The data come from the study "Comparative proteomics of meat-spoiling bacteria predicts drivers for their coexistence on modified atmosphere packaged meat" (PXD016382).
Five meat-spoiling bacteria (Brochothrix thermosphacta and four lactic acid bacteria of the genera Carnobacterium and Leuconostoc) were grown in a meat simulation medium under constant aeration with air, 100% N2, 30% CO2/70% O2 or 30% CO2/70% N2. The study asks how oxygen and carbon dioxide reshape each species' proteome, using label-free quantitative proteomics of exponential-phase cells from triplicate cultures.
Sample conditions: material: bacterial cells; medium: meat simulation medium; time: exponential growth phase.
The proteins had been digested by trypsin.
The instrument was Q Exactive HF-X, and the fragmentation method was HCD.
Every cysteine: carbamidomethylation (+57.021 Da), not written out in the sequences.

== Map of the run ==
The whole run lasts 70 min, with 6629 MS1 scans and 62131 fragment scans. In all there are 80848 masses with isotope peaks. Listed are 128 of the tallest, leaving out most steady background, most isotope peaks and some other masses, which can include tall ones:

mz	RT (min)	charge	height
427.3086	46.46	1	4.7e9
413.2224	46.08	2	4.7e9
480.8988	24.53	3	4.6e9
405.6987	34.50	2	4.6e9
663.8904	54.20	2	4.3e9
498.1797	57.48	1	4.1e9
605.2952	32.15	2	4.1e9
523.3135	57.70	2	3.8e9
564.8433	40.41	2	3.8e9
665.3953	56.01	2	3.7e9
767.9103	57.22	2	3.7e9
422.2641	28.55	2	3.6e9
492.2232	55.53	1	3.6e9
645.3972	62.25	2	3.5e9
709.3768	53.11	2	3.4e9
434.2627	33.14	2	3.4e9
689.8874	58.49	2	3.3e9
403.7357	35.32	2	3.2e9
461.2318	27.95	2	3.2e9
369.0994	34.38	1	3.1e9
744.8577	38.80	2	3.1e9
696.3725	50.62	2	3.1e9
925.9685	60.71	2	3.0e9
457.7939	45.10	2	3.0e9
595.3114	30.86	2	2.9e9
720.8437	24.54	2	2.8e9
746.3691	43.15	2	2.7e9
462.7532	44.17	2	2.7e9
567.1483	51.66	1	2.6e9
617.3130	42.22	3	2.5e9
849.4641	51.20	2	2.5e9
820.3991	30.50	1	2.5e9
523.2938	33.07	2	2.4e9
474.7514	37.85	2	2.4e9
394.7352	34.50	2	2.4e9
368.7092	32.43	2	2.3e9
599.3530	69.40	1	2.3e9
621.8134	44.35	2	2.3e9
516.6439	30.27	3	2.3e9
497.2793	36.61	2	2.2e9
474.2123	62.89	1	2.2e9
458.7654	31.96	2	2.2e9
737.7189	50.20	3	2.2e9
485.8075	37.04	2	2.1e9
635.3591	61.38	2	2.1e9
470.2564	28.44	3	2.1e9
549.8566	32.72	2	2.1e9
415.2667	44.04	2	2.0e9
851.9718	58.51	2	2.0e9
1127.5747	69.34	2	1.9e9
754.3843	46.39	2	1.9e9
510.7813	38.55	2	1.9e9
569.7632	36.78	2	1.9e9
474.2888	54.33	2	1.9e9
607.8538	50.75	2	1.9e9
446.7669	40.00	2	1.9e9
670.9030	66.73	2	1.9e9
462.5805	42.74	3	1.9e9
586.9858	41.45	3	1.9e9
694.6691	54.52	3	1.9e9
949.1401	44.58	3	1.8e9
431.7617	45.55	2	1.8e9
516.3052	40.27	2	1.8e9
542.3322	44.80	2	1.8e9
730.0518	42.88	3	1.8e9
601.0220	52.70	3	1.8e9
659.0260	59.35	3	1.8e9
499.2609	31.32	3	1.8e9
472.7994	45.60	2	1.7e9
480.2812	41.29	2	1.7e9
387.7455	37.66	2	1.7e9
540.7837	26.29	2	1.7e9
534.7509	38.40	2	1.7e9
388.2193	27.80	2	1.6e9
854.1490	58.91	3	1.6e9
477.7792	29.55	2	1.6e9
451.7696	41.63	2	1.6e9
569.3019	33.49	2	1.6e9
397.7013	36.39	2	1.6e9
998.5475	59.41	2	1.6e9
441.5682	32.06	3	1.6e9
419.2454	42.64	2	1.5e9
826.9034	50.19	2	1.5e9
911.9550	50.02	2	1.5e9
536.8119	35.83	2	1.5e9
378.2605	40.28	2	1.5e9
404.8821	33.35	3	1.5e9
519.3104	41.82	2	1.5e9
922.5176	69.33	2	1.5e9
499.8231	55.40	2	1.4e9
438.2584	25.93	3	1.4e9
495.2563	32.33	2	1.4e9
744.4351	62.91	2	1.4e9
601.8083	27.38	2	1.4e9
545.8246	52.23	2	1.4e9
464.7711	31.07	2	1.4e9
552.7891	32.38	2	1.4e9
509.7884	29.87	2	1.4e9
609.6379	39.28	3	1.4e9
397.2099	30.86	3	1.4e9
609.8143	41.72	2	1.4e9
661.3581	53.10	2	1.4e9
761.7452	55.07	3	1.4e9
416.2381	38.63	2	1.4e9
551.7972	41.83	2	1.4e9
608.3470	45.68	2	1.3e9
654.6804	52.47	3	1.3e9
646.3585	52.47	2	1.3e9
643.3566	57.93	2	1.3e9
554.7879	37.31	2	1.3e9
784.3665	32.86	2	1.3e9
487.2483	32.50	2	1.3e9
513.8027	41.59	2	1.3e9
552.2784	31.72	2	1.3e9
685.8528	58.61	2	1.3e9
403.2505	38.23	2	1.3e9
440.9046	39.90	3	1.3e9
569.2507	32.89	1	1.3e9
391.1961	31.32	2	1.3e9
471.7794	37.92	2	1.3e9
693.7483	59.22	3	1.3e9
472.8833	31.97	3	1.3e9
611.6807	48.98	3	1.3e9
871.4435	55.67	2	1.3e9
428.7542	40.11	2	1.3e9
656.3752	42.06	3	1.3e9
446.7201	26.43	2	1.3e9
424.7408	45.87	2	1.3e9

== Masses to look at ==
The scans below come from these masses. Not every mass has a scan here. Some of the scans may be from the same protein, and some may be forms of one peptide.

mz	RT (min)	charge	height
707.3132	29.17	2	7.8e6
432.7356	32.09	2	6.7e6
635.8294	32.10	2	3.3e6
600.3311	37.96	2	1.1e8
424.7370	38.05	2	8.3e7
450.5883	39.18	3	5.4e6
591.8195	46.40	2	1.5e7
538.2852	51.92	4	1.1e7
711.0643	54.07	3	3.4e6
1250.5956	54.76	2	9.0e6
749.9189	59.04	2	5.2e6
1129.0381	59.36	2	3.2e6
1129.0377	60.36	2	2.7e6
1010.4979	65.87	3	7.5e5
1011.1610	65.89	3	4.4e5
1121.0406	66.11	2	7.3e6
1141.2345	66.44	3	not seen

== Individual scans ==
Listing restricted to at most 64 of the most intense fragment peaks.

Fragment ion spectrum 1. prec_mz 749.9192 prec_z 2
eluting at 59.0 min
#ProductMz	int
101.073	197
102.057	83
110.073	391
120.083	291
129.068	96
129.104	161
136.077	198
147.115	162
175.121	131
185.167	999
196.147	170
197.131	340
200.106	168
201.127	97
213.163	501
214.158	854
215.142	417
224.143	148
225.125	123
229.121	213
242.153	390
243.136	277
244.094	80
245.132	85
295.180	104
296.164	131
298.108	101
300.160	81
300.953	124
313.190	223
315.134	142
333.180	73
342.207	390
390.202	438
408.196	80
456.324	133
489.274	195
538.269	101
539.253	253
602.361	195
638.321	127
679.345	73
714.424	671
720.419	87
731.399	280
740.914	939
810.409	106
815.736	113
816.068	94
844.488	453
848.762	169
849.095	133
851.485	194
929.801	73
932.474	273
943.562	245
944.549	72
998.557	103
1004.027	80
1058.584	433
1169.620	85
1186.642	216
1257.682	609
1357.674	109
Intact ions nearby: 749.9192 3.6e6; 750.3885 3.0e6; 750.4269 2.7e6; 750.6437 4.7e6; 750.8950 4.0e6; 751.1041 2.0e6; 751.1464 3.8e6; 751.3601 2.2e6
Peptide candidates: {"QIAQDVLELVGGEK": 0.99}
From: PTS system sucrose-specific EIIBCA component (RAK27_10080, A0AAW9JWL4)
Peak labels: 147.12 y1+, 333.18 y3+, 390.20 y4+, 489.27 y5+, 602.36 y6+, 731.40 y7+, 844.49 y8+, 943.56 y9+, 1058.58 y10+, 1186.64 y11+, 1257.68 y12+, 242.15 b2+, 313.19 b3+, 129.10 y1-H2O+, 1169.62 y11-NH3+, 224.14 b2-H2O+, 225.13 b2-NH3+, 295.18 b3-H2O+, 296.16 b3-NH3+, 538.27 b5-H2O+, 539.25 b5-NH3+, 638.32 b6-NH3+, 101.07 a1+, 214.16 a2+, 740.91 parent-H2O++, 185.17 internal-VL-CO, 200.11 internal-AQ, 213.16 internal-VL, 215.14 internal-LE-CO, 243.14 internal-LE, 244.09 internal-QD, 315.13 internal-AQD, 342.21 internal-VLE, 102.06 Imm-E

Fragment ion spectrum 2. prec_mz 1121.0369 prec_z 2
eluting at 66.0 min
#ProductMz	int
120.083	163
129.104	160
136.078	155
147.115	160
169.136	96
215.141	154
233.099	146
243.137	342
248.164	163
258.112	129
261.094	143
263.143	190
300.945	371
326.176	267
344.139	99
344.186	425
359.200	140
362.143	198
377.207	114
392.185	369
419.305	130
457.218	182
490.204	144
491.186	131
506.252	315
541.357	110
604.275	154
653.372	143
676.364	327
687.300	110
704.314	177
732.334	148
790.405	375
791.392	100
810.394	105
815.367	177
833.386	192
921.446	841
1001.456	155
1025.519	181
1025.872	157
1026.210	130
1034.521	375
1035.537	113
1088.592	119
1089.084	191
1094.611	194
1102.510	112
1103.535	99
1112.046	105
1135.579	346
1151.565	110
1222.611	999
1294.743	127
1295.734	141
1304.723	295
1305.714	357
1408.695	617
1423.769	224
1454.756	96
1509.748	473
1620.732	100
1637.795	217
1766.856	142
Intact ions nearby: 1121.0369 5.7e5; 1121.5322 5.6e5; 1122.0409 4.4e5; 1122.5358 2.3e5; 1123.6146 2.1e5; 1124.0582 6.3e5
Peptide candidates: {"IETMEQTWSTIMNGLEETK": 0.99}
From: Toxic anion resistance protein (RAK27_13155, A0AAW9JS43)
Peak labels: 147.12 y1+, 248.16 y2+, 377.21 y3+, 506.25 y4+, 676.36 y6+, 790.41 y7+, 921.45 y8+, 1034.52 y9+, 1135.58 y10+, 1222.61 y11+, 1408.70 y12+, 1509.75 y13+, 1637.80 y14+, 1766.86 y15+, 243.14 b2+, 344.19 b3+, 604.28 b5+, 732.33 b6+, 833.39 b7+, 129.10 y1-H2O+, 359.20 y3-H2O+, 810.39 y14-H2O++, 326.18 b3-H2O+, 457.22 b4-H2O+, 815.37 b7-H2O+, 1001.46 b8-H2O+, 215.14 a2+, 1112.05 parent-H2O++, 233.10 internal-TM, 258.11 internal-EQ, 261.09 internal-ME, 362.14 internal-ETM, 490.20 internal-TMEQ, 491.19 internal-ETME

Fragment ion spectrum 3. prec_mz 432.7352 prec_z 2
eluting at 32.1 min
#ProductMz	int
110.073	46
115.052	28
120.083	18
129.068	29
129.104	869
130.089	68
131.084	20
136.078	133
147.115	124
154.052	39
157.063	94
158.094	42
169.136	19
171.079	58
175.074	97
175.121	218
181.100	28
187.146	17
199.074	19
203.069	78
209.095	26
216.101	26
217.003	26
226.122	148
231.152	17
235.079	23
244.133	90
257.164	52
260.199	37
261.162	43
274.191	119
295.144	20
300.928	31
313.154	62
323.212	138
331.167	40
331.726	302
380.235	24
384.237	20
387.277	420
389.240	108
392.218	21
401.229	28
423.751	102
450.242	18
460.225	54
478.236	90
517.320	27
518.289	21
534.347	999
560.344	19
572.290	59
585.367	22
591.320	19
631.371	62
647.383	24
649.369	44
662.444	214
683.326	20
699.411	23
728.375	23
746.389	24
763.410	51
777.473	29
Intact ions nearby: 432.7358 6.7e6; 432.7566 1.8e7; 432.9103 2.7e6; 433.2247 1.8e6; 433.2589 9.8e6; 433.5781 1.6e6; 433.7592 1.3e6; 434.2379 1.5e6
Peptide candidates: {"TNEM(+15.99)LLK": 0.90}
From: Toxic anion resistance protein (RAK27_13155, A0AAW9JS43)
Peak labels: 147.12 y1+, 260.20 y2+, 649.37 y5+, 763.41 y6+, 216.10 b2+, 129.10 y1-H2O+, 130.09 y1-NH3+, 585.37 y5-CH4SO+, 699.41 y6-CH4SO+, 746.39 y6-NH3+, 199.07 b2-NH3+

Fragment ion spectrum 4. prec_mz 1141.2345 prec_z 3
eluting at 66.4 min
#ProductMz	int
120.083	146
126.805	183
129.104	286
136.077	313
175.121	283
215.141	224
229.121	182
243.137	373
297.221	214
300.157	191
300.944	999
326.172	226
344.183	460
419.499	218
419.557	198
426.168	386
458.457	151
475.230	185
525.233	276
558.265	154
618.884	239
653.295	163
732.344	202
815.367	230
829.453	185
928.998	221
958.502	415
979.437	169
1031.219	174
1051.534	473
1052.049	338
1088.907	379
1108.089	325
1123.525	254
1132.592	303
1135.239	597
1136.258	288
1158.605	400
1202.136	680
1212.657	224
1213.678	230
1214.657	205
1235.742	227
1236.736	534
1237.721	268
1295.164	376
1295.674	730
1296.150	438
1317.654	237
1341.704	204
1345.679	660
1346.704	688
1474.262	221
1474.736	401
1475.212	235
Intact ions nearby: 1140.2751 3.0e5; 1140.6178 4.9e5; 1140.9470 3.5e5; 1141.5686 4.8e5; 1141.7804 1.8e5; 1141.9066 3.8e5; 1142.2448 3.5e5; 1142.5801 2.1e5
Compared with scan 2, this peptide measures about 1180.62 Da heavier. Shared peaks include scan 2's b2+, b3+ and b6+.
Peptide candidates: {"IETMEQTWSTIMNGLEETKQIEAQNIVER": 0.90}
From: Toxic anion resistance protein (RAK27_13155, A0AAW9JS43)
Peak labels: 175.12 y1+, 829.45 y7+, 958.50 y8+, 929.00 y16++, 1051.53 y18++, 1108.09 y19++, 1158.61 y20++, 1202.14 y21++, 1295.16 y22++, 1345.68 y23++, 1474.26 y25++, 243.14 b2+, 344.18 b3+, 475.23 b4+, 732.34 b6+, 326.17 b3-H2O+, 815.37 b7-H2O+, 215.14 a2+, 1135.24 parent-H2O+++, 300.16 internal-GLE, 1295.67 y22++ isotope

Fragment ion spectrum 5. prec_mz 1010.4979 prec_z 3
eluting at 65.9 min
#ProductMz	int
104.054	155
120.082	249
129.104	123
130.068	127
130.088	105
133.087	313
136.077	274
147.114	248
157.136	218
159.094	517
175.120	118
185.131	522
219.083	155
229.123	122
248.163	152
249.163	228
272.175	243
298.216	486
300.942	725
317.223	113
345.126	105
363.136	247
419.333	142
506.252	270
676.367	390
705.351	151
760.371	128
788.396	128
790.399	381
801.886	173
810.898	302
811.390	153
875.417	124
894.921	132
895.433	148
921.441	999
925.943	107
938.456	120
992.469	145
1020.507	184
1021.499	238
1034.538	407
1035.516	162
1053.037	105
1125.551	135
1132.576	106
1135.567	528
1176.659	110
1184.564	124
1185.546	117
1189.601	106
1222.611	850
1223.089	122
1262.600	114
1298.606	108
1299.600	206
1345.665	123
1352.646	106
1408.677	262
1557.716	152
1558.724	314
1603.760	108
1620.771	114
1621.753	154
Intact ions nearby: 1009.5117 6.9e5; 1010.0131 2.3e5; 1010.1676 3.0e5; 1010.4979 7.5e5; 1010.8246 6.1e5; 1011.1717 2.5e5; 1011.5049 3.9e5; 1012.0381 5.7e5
Peptide candidates: {"MSGSPSIKIETMEQTWSTIMNGLEETK at M+1": 0.95, "MSGSPSIKIETMEQ(+0.98)TWSTIMNGLEETK": 0.05}
Deamidation and a 13C precursor both add about 1 Da.
From: Toxic anion resistance protein (RAK27_13155, A0AAW9JS43)
Peak labels (first sequence): 147.11 y1+, 248.16 y2+, 506.25 y4+, 676.37 y6+, 790.40 y7+, 921.44 y8+, 1034.54 y9+, 1135.57 y10+, 1222.61 y11+, 1408.68 y12+, 219.08 b2+, 363.14 b4+, 788.40 b8+, 1262.60 b12+, 760.37 b14++, 1620.77 b15+, 810.90 b15++, 129.10 y1-H2O+, 130.09 y1-NH3+, 875.42 y15-NH3++, 345.13 b4-H2O+, 1603.76 b15-NH3+, 801.89 b15-H2O++, 894.92 b16-H2O++, 895.43 b16-NH3++, 938.46 b17-H2O++, 104.05 Imm-M, 159.09 Imm-W

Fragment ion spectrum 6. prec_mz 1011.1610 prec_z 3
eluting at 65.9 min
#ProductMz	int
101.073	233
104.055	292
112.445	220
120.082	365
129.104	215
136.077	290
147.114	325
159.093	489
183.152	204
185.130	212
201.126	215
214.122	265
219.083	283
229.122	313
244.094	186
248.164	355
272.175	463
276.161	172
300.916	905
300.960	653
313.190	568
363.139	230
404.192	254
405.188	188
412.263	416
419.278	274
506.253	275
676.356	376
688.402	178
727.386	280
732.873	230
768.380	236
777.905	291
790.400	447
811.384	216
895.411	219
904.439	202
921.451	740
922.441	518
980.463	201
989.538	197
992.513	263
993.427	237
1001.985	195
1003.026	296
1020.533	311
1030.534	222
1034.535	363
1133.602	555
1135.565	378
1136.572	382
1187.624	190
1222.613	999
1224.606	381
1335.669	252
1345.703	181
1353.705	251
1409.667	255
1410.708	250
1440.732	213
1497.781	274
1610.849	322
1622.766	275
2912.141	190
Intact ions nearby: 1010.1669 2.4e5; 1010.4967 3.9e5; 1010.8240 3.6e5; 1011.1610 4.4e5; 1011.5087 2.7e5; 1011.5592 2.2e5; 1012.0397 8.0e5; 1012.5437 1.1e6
Peptide candidates: {"MSGSPSIKIETMEQ(+0.98)TWSTIMNGLEETK at M+2": 0.80, "MSGSPSIKIETMEQTWSTIMNGLEETK at M+3": 0.10}
Deamidation and a 13C precursor both add about 1 Da.
From: Toxic anion resistance protein (RAK27_13155, A0AAW9JS43)
Peak labels (first sequence): 147.11 y1+, 248.16 y2+, 506.25 y4+, 676.36 y6+, 790.40 y7+, 921.45 y8+, 1034.54 y9+, 1135.57 y10+, 1222.61 y11+, 219.08 b2+, 363.14 b4+, 1030.53 b10+, 811.38 b15++, 904.44 b16++, 129.10 y1-H2O+, 895.41 b16-H2O++, 104.06 Imm-M, 159.09 Imm-W, 1136.57 y10+ isotope

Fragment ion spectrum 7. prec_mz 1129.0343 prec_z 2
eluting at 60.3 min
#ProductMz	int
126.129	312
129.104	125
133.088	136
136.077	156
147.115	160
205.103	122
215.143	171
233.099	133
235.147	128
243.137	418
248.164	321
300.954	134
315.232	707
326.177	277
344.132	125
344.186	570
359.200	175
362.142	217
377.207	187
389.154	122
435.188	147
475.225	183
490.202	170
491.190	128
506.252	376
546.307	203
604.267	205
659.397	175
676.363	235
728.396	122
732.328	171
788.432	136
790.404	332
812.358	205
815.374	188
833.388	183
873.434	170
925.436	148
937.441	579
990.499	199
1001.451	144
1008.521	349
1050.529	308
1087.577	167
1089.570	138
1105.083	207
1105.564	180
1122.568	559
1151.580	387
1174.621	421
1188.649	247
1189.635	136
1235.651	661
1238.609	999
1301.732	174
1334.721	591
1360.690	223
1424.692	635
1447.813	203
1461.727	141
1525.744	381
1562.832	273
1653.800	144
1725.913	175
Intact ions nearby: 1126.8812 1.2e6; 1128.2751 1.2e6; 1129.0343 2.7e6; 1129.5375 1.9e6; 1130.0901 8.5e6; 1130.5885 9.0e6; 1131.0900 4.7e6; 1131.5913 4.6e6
Against scan 2, this peptide measures about 15.99 Da heavier. The peaks in common include scan 2's b6+, b7+, y1+, y2+, y3+, y4+, y6+ and y7+. Shifted by that mass: scan 2's y8+ to 937.44, y9+ to 1050.53, y10+ to 1151.58, y11+ to 1238.61, y12+ to 1424.69.
Peptide candidates: {"IETMEQTWSTIM(+15.99)NGLEETK": 0.99}
From: Toxic anion resistance protein (RAK27_13155, A0AAW9JS43)
Peak labels: 147.12 y1+, 248.16 y2+, 377.21 y3+, 506.25 y4+, 676.36 y6+, 790.40 y7+, 937.44 y8+, 1050.53 y9+, 1151.58 y10+, 1238.61 y11+, 1424.69 y12+, 1525.74 y13+, 1653.80 y14+, 243.14 b2+, 344.19 b3+, 475.23 b4+, 604.27 b5+, 732.33 b6+, 833.39 b7+, 129.10 y1-H2O+, 359.20 y3-H2O+, 1087.58 y10-CH4SO+, 1360.69 y12-CH4SO+, 326.18 b3-H2O+, 815.37 b7-H2O+, 1001.45 b8-H2O+, 215.14 a2+, 205.10 internal-TM-CO, 233.10 internal-TM, 344.13 internal-ETM-H2O, 362.14 internal-ETM, 389.15 internal-MEQ, 490.20 internal-TMEQ, 491.19 internal-ETME

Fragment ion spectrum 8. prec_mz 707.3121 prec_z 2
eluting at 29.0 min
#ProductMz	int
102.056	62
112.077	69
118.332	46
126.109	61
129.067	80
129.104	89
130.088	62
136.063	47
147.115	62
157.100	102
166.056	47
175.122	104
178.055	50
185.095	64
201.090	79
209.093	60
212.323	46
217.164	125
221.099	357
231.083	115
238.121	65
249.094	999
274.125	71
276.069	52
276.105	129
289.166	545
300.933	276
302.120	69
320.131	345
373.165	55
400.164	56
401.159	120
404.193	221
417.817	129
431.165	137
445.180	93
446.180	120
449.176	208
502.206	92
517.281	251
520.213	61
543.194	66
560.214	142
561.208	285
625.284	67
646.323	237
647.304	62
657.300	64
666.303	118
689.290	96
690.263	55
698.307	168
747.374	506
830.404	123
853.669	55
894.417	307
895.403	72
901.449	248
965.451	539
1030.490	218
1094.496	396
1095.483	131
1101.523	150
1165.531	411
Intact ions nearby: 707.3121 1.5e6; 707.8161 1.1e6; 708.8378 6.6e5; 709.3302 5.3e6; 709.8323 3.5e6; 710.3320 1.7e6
Peptide candidates: {"M(+15.99)TAEAM(+15.99)TELDNR": 0.99}
From: Toxic anion resistance protein (RAK27_13155, A0AAW9JS43)
Peak labels: 175.12 y1+, 289.17 y2+, 404.19 y3+, 517.28 y4+, 646.32 y5+, 747.37 y6+, 894.42 y7+, 965.45 y8+, 1094.50 y9+, 1165.53 y10+, 249.09 b2+, 320.13 b3+, 449.18 b4+, 520.21 b5+, 901.45 y8-CH4SO+, 1030.49 y9-CH4SO+, 625.28 y11-NH3++, 185.10 b2-CH4SO+, 231.08 b2-H2O+, 302.12 b3-H2O+, 431.17 b4-H2O+, 502.21 b5-H2O+, 221.10 a2+, 698.31 parent-H2O++, 201.09 internal-AE, 102.06 Imm-E

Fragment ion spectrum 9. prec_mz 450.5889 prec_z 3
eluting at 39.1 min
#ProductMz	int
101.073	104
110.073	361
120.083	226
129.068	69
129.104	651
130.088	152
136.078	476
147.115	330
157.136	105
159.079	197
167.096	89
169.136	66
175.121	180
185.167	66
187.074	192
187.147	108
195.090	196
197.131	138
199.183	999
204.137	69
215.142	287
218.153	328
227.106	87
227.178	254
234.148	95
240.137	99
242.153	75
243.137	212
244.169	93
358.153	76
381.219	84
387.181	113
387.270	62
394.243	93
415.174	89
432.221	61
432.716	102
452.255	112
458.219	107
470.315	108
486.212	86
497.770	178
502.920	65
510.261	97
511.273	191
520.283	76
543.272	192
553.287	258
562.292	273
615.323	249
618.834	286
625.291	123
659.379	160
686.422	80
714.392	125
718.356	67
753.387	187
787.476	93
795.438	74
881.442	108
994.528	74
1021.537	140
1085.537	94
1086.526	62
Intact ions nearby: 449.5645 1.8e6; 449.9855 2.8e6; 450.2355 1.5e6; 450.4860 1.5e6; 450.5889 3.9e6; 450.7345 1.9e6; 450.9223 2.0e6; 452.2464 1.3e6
Peptide candidates: {"LLELQKDYEAK": 0.99}
From: Toxic anion resistance protein (RAK27_13155, A0AAW9JS43)
Peak labels: 147.12 y1+, 218.15 y2+, 510.26 y4+, 625.29 y5+, 753.39 y6+, 881.44 y7+, 994.53 y8+, 497.77 y8++, 562.29 y9++, 618.83 y10++, 227.18 b2+, 129.10 y1-H2O+, 130.09 y1-NH3+, 432.22 y7-H2O++, 432.72 y7-NH3++, 553.29 y9-H2O++, 199.18 a2+, 215.14 internal-LE-CO, 242.15 internal-LQ, 243.14 internal-LE, 101.07 Imm-Q, 136.08 Imm-Y

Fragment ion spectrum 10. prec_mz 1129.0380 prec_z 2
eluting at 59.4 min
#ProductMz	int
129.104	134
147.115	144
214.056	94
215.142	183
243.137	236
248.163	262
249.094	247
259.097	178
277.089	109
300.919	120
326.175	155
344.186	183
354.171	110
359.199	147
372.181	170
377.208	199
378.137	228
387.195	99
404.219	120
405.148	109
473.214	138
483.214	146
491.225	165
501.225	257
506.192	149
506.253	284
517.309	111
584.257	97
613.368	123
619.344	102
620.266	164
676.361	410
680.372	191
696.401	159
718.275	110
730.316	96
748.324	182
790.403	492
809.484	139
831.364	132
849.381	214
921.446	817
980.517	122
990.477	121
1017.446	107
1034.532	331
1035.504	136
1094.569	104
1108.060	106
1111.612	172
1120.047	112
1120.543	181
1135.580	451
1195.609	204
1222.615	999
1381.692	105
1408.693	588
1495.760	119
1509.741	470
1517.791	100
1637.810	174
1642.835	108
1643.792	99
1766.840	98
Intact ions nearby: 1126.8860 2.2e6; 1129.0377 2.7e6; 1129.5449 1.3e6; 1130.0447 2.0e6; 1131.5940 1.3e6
Same precursor as scan 7. A modification may sit on another residue here, which would move the fragments between the two sites. Shared peaks include scan 7's b2+, b3+, y1+, y2+, y3+, y4+, y6+ and y7+.
Peptide candidates: {"IETM(+15.99)EQTWSTIMNGLEETK": 0.99}
From: Toxic anion resistance protein (RAK27_13155, A0AAW9JS43)
Peak labels: 147.12 y1+, 248.16 y2+, 377.21 y3+, 506.25 y4+, 619.34 y5+, 676.36 y6+, 790.40 y7+, 921.45 y8+, 1034.53 y9+, 1135.58 y10+, 1222.62 y11+, 1408.69 y12+, 1509.74 y13+, 1637.81 y14+, 1766.84 y15+, 243.14 b2+, 344.19 b3+, 491.23 b4+, 620.27 b5+, 748.32 b6+, 849.38 b7+, 129.10 y1-H2O+, 359.20 y3-H2O+, 326.18 b3-H2O+, 473.21 b4-H2O+, 730.32 b6-H2O+, 831.36 b7-H2O+, 1017.45 b8-H2O+, 215.14 a2+, 249.09 internal-TM(+15.99), 259.10 internal-EE, 277.09 internal-M(+15.99)E, 354.17 internal-LEE-H2O, 372.18 internal-LEE, 378.14 internal-ETM(+15.99), 405.15 internal-M(+15.99)EQ

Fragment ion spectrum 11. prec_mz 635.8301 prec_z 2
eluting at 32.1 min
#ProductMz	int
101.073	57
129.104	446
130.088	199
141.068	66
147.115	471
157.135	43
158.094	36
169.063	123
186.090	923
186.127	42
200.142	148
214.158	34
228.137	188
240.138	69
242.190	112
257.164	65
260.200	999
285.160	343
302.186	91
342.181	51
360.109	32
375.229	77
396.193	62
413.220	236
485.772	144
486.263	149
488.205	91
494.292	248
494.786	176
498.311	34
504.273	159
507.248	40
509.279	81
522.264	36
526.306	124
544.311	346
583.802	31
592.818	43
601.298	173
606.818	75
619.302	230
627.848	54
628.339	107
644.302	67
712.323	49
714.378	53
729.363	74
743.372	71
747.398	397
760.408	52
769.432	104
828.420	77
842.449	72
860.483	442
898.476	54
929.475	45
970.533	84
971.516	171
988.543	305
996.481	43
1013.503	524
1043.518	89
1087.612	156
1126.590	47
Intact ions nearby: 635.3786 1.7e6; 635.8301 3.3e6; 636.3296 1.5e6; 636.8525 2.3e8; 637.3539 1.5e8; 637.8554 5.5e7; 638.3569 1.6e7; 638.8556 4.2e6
Peptide candidates: {"NINSVVHCATR": 0.90}
From: PTS system sucrose-specific EIIBCA component (RAK27_10080, A0AAW9JWL4)
Peak labels: 644.30 y5+, 743.37 y6+, 842.45 y7+, 929.48 y8+, 1043.52 y9+, 522.26 y9++, 228.14 b2+, 342.18 b3+, 158.09 y1-NH3+, 200.14 a2+

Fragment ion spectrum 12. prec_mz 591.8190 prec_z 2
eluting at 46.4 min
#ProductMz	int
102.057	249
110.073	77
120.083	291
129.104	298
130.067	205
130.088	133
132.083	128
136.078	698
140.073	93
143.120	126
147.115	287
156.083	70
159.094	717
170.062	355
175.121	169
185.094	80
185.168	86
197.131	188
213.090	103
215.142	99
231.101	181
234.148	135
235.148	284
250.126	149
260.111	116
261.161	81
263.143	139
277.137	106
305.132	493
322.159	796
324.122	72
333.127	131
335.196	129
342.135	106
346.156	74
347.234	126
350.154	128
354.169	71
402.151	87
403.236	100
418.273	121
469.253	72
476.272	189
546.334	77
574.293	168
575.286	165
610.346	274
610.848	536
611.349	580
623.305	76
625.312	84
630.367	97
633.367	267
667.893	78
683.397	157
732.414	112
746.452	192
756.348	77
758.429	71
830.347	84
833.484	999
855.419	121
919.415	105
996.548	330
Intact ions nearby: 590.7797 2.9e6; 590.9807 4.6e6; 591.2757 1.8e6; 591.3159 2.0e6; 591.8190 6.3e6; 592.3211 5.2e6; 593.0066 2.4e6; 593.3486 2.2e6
Peptide candidates: {"(-17.03)-QIEAQNIVER": 0.90}
From: Toxic anion resistance protein (RAK27_13155, A0AAW9JS43)
Peak labels: 175.12 y1+, 403.24 y3+, 630.37 y5+, 758.43 y6+, 354.17 b3+, 197.13 a2+, 102.06 Imm-E

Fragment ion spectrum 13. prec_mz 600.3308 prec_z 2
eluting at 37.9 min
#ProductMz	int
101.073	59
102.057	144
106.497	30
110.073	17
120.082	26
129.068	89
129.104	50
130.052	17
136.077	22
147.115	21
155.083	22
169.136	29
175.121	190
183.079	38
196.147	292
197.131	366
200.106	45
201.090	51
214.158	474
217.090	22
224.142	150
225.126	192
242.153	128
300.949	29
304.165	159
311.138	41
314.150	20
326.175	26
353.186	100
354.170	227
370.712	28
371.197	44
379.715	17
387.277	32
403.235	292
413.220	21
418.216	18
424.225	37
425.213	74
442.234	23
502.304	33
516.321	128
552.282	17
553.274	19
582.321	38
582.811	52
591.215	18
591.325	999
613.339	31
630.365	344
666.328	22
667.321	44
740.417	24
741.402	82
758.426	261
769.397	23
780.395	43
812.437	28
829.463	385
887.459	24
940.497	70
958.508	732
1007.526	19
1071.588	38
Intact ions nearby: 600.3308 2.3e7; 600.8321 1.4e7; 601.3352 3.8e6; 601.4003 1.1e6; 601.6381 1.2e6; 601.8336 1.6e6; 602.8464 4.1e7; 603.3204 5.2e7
Against scan 12, the neutral mass is about 17.02 Da heavier. The peaks in common include that scan's y1+, y3+, y5+ and y6+. Shifted by that mass: scan 12's b3+ to 371.20.
Peptide candidates: {"QIEAQNIVER": 0.99}
From: Toxic anion resistance protein (RAK27_13155, A0AAW9JS43)
Peak labels: 175.12 y1+, 304.17 y2+, 403.24 y3+, 516.32 y4+, 630.37 y5+, 758.43 y6+, 379.72 y6++, 829.46 y7+, 958.51 y8+, 1071.59 y9+, 242.15 b2+, 371.20 b3+, 442.23 b4+, 613.34 y5-NH3+, 740.42 y6-H2O+, 741.40 y6-NH3+, 370.71 y6-H2O++, 812.44 y7-NH3+, 940.50 y8-H2O+, 224.14 b2-H2O+, 225.13 b2-NH3+, 353.19 b3-H2O+, 354.17 b3-NH3+, 424.23 b4-H2O+, 425.21 b4-NH3+, 552.28 b5-H2O+, 553.27 b5-NH3+, 666.33 b6-H2O+, 780.40 b7-NH3+, 1007.53 b9-H2O+, 101.07 a1+, 214.16 a2+, 591.33 parent-H2O++, 183.08 internal-EA-H2O, 200.11 internal-AQ, 201.09 internal-EA, 314.15 internal-AQN, 102.06 Imm-E

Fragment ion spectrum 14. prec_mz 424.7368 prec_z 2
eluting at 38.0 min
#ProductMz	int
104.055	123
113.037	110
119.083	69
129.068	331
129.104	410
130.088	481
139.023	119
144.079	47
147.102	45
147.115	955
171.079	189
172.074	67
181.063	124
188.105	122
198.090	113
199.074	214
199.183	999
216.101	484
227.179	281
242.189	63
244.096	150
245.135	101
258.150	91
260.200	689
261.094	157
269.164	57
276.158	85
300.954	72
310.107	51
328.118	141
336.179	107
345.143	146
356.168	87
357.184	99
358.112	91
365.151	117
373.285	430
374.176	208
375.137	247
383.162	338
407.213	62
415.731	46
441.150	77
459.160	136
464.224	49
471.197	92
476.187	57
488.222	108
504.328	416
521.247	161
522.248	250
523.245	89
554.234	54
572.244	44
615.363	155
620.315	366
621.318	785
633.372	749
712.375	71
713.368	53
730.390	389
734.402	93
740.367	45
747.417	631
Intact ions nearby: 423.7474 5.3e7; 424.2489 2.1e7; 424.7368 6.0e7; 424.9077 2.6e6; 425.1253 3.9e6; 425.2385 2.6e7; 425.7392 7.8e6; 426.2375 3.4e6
Compared with scan 3, this peptide measures about 16.00 Da lighter. Shared peaks include scan 3's b2+, y1+ and y2+. Moved by the same mass: that scan's y5+ to 633.37, y6+ to 747.42.
Peptide candidates: {"TNEMLLK": 0.99}
From: Toxic anion resistance protein (RAK27_13155, A0AAW9JS43)
Peak labels: 147.12 y1+, 260.20 y2+, 373.29 y3+, 504.33 y4+, 633.37 y5+, 747.42 y6+, 216.10 b2+, 345.14 b3+, 476.19 b4+, 129.10 y1-H2O+, 130.09 y1-NH3+, 242.19 y2-H2O+, 615.36 y5-H2O+, 730.39 y6-NH3+, 198.09 b2-H2O+, 199.07 b2-NH3+, 328.12 b3-NH3+, 459.16 b4-NH3+, 572.24 b5-NH3+, 188.11 a2+, 415.73 parent-H2O++, 199.18 internal-LL-CO, 227.18 internal-LL, 244.10 internal-NE, 245.14 internal-ML, 261.09 internal-EM, 356.17 internal-EML-H2O, 374.18 internal-EML, 375.14 internal-NEM, 488.22 internal-NEML, 104.06 Imm-M

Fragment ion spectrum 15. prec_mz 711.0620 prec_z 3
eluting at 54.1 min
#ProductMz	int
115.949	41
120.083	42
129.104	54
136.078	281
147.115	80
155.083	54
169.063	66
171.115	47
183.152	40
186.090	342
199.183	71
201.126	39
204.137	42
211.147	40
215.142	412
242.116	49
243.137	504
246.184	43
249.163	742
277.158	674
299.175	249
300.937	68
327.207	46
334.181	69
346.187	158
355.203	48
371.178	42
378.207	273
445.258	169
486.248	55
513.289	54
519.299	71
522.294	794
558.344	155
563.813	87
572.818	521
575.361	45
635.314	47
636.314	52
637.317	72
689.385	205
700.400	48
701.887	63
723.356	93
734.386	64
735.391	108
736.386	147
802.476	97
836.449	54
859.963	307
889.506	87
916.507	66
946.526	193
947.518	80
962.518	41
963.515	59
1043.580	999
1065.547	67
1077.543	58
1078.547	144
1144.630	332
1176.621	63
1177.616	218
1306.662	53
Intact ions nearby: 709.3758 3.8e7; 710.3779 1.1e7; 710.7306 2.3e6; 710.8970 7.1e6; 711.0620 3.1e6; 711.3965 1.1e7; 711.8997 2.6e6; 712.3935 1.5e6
Peptide candidates: {"GQIIPLSEVKDEAFASGALGK at M+1": 0.70}
From: PTS system sucrose-specific EIIBCA component (RAK27_10080, A0AAW9JWL4), if the peptide is right
Peak labels: 147.12 y1+, 204.14 y2+, 859.96 y17++, 916.51 y18++, 186.09 b2+, 299.18 b3+, 129.10 y1-H2O+, 169.06 b2-NH3+, 120.08 Imm-F

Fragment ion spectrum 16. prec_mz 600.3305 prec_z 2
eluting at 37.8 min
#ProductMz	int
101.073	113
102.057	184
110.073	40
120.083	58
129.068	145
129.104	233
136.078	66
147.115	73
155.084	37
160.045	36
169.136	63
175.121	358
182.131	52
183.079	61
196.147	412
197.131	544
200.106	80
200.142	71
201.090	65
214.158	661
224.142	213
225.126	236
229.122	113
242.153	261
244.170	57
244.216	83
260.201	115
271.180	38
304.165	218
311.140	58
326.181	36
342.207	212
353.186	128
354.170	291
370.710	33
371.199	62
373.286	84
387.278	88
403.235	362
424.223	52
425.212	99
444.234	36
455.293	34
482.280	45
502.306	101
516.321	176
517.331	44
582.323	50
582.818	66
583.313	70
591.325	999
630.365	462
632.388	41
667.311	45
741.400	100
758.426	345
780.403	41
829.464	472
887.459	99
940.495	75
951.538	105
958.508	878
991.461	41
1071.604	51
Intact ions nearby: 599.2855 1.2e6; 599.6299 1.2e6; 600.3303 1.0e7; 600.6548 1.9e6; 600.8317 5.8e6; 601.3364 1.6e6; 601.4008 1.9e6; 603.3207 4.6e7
The same precursor as scan 13 and at about the same time. Shared peaks include scan 13's y1+, y2+, y3+, y4+, y5+, y6+, y7+ and y8+.
Peptide candidates: {"QIEAQNIVER": 0.99}
From: Toxic anion resistance protein (RAK27_13155, A0AAW9JS43)
Peak labels: 175.12 y1+, 304.17 y2+, 403.24 y3+, 516.32 y4+, 630.37 y5+, 758.43 y6+, 829.46 y7+, 958.51 y8+, 242.15 b2+, 371.20 b3+, 741.40 y6-NH3+, 370.71 y6-H2O++, 940.50 y8-H2O+, 224.14 b2-H2O+, 225.13 b2-NH3+, 353.19 b3-H2O+, 354.17 b3-NH3+, 424.22 b4-H2O+, 425.21 b4-NH3+, 667.31 b6-NH3+, 780.40 b7-NH3+, 101.07 a1+, 214.16 a2+, 591.33 parent-H2O++, 183.08 internal-EA-H2O, 200.11 internal-AQ, 201.09 internal-EA, 229.12 internal-VE, 342.21 internal-IVE, 102.06 Imm-E

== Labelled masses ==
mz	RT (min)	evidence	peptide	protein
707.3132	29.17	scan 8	M(+15.99)TAEAM(+15.99)TELDNR	Toxic anion resistance protein (A0AAW9JS43)
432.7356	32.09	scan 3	TNEM(+15.99)LLK	Toxic anion resistance protein (A0AAW9JS43)
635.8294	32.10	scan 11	NINSVVHCATR	PTS system sucrose-specific EIIBCA component (A0AAW9JWL4)
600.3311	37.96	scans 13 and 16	QIEAQNIVER	Toxic anion resistance protein (A0AAW9JS43)
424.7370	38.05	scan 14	TNEMLLK	Toxic anion resistance protein (A0AAW9JS43)
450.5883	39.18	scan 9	LLELQKDYEAK	Toxic anion resistance protein (A0AAW9JS43)
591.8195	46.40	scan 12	(-17.03)-QIEAQNIVER	Toxic anion resistance protein (A0AAW9JS43)
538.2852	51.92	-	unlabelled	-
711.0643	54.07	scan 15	GQIIPLSEVKDEAFASGALGK at M+1 (uncertain)	PTS system sucrose-specific EIIBCA component (A0AAW9JWL4), if the peptide is right
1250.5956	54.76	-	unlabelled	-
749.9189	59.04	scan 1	QIAQDVLELVGGEK	PTS system sucrose-specific EIIBCA component (A0AAW9JWL4)
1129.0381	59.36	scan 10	IETM(+15.99)EQTWSTIMNGLEETK	Toxic anion resistance protein (A0AAW9JS43)
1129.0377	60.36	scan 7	IETMEQTWSTIM(+15.99)NGLEETK	Toxic anion resistance protein (A0AAW9JS43)
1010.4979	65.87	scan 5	MSGSPSIKIETMEQTWSTIMNGLEETK at M+1	Toxic anion resistance protein (A0AAW9JS43)
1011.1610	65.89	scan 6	MSGSPSIKIETMEQ(+0.98)TWSTIMNGLEETK at M+2 (uncertain)	Toxic anion resistance protein (A0AAW9JS43)
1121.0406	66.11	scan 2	IETMEQTWSTIMNGLEETK	Toxic anion resistance protein (A0AAW9JS43)
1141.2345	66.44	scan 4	IETMEQTWSTIMNGLEETKQIEAQNIVER	Toxic anion resistance protein (A0AAW9JS43)

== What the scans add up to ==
- Scans 1 and 11: 2 peptides of PTS system sucrose-specific EIIBCA component (RAK27_10080, A0AAW9JWL4). These scans cover residues 5-29 of its 627 residues. Scan 15 may belong here too.
- Scans 2, 3, 4, 5, 6, 7, 8, 9, 10, 12, 13, 14 and 16: 7 peptides of Toxic anion resistance protein (RAK27_13155, A0AAW9JS43). These scans cover residues 277-295, 310-346 and 353-363 of its 367 residues.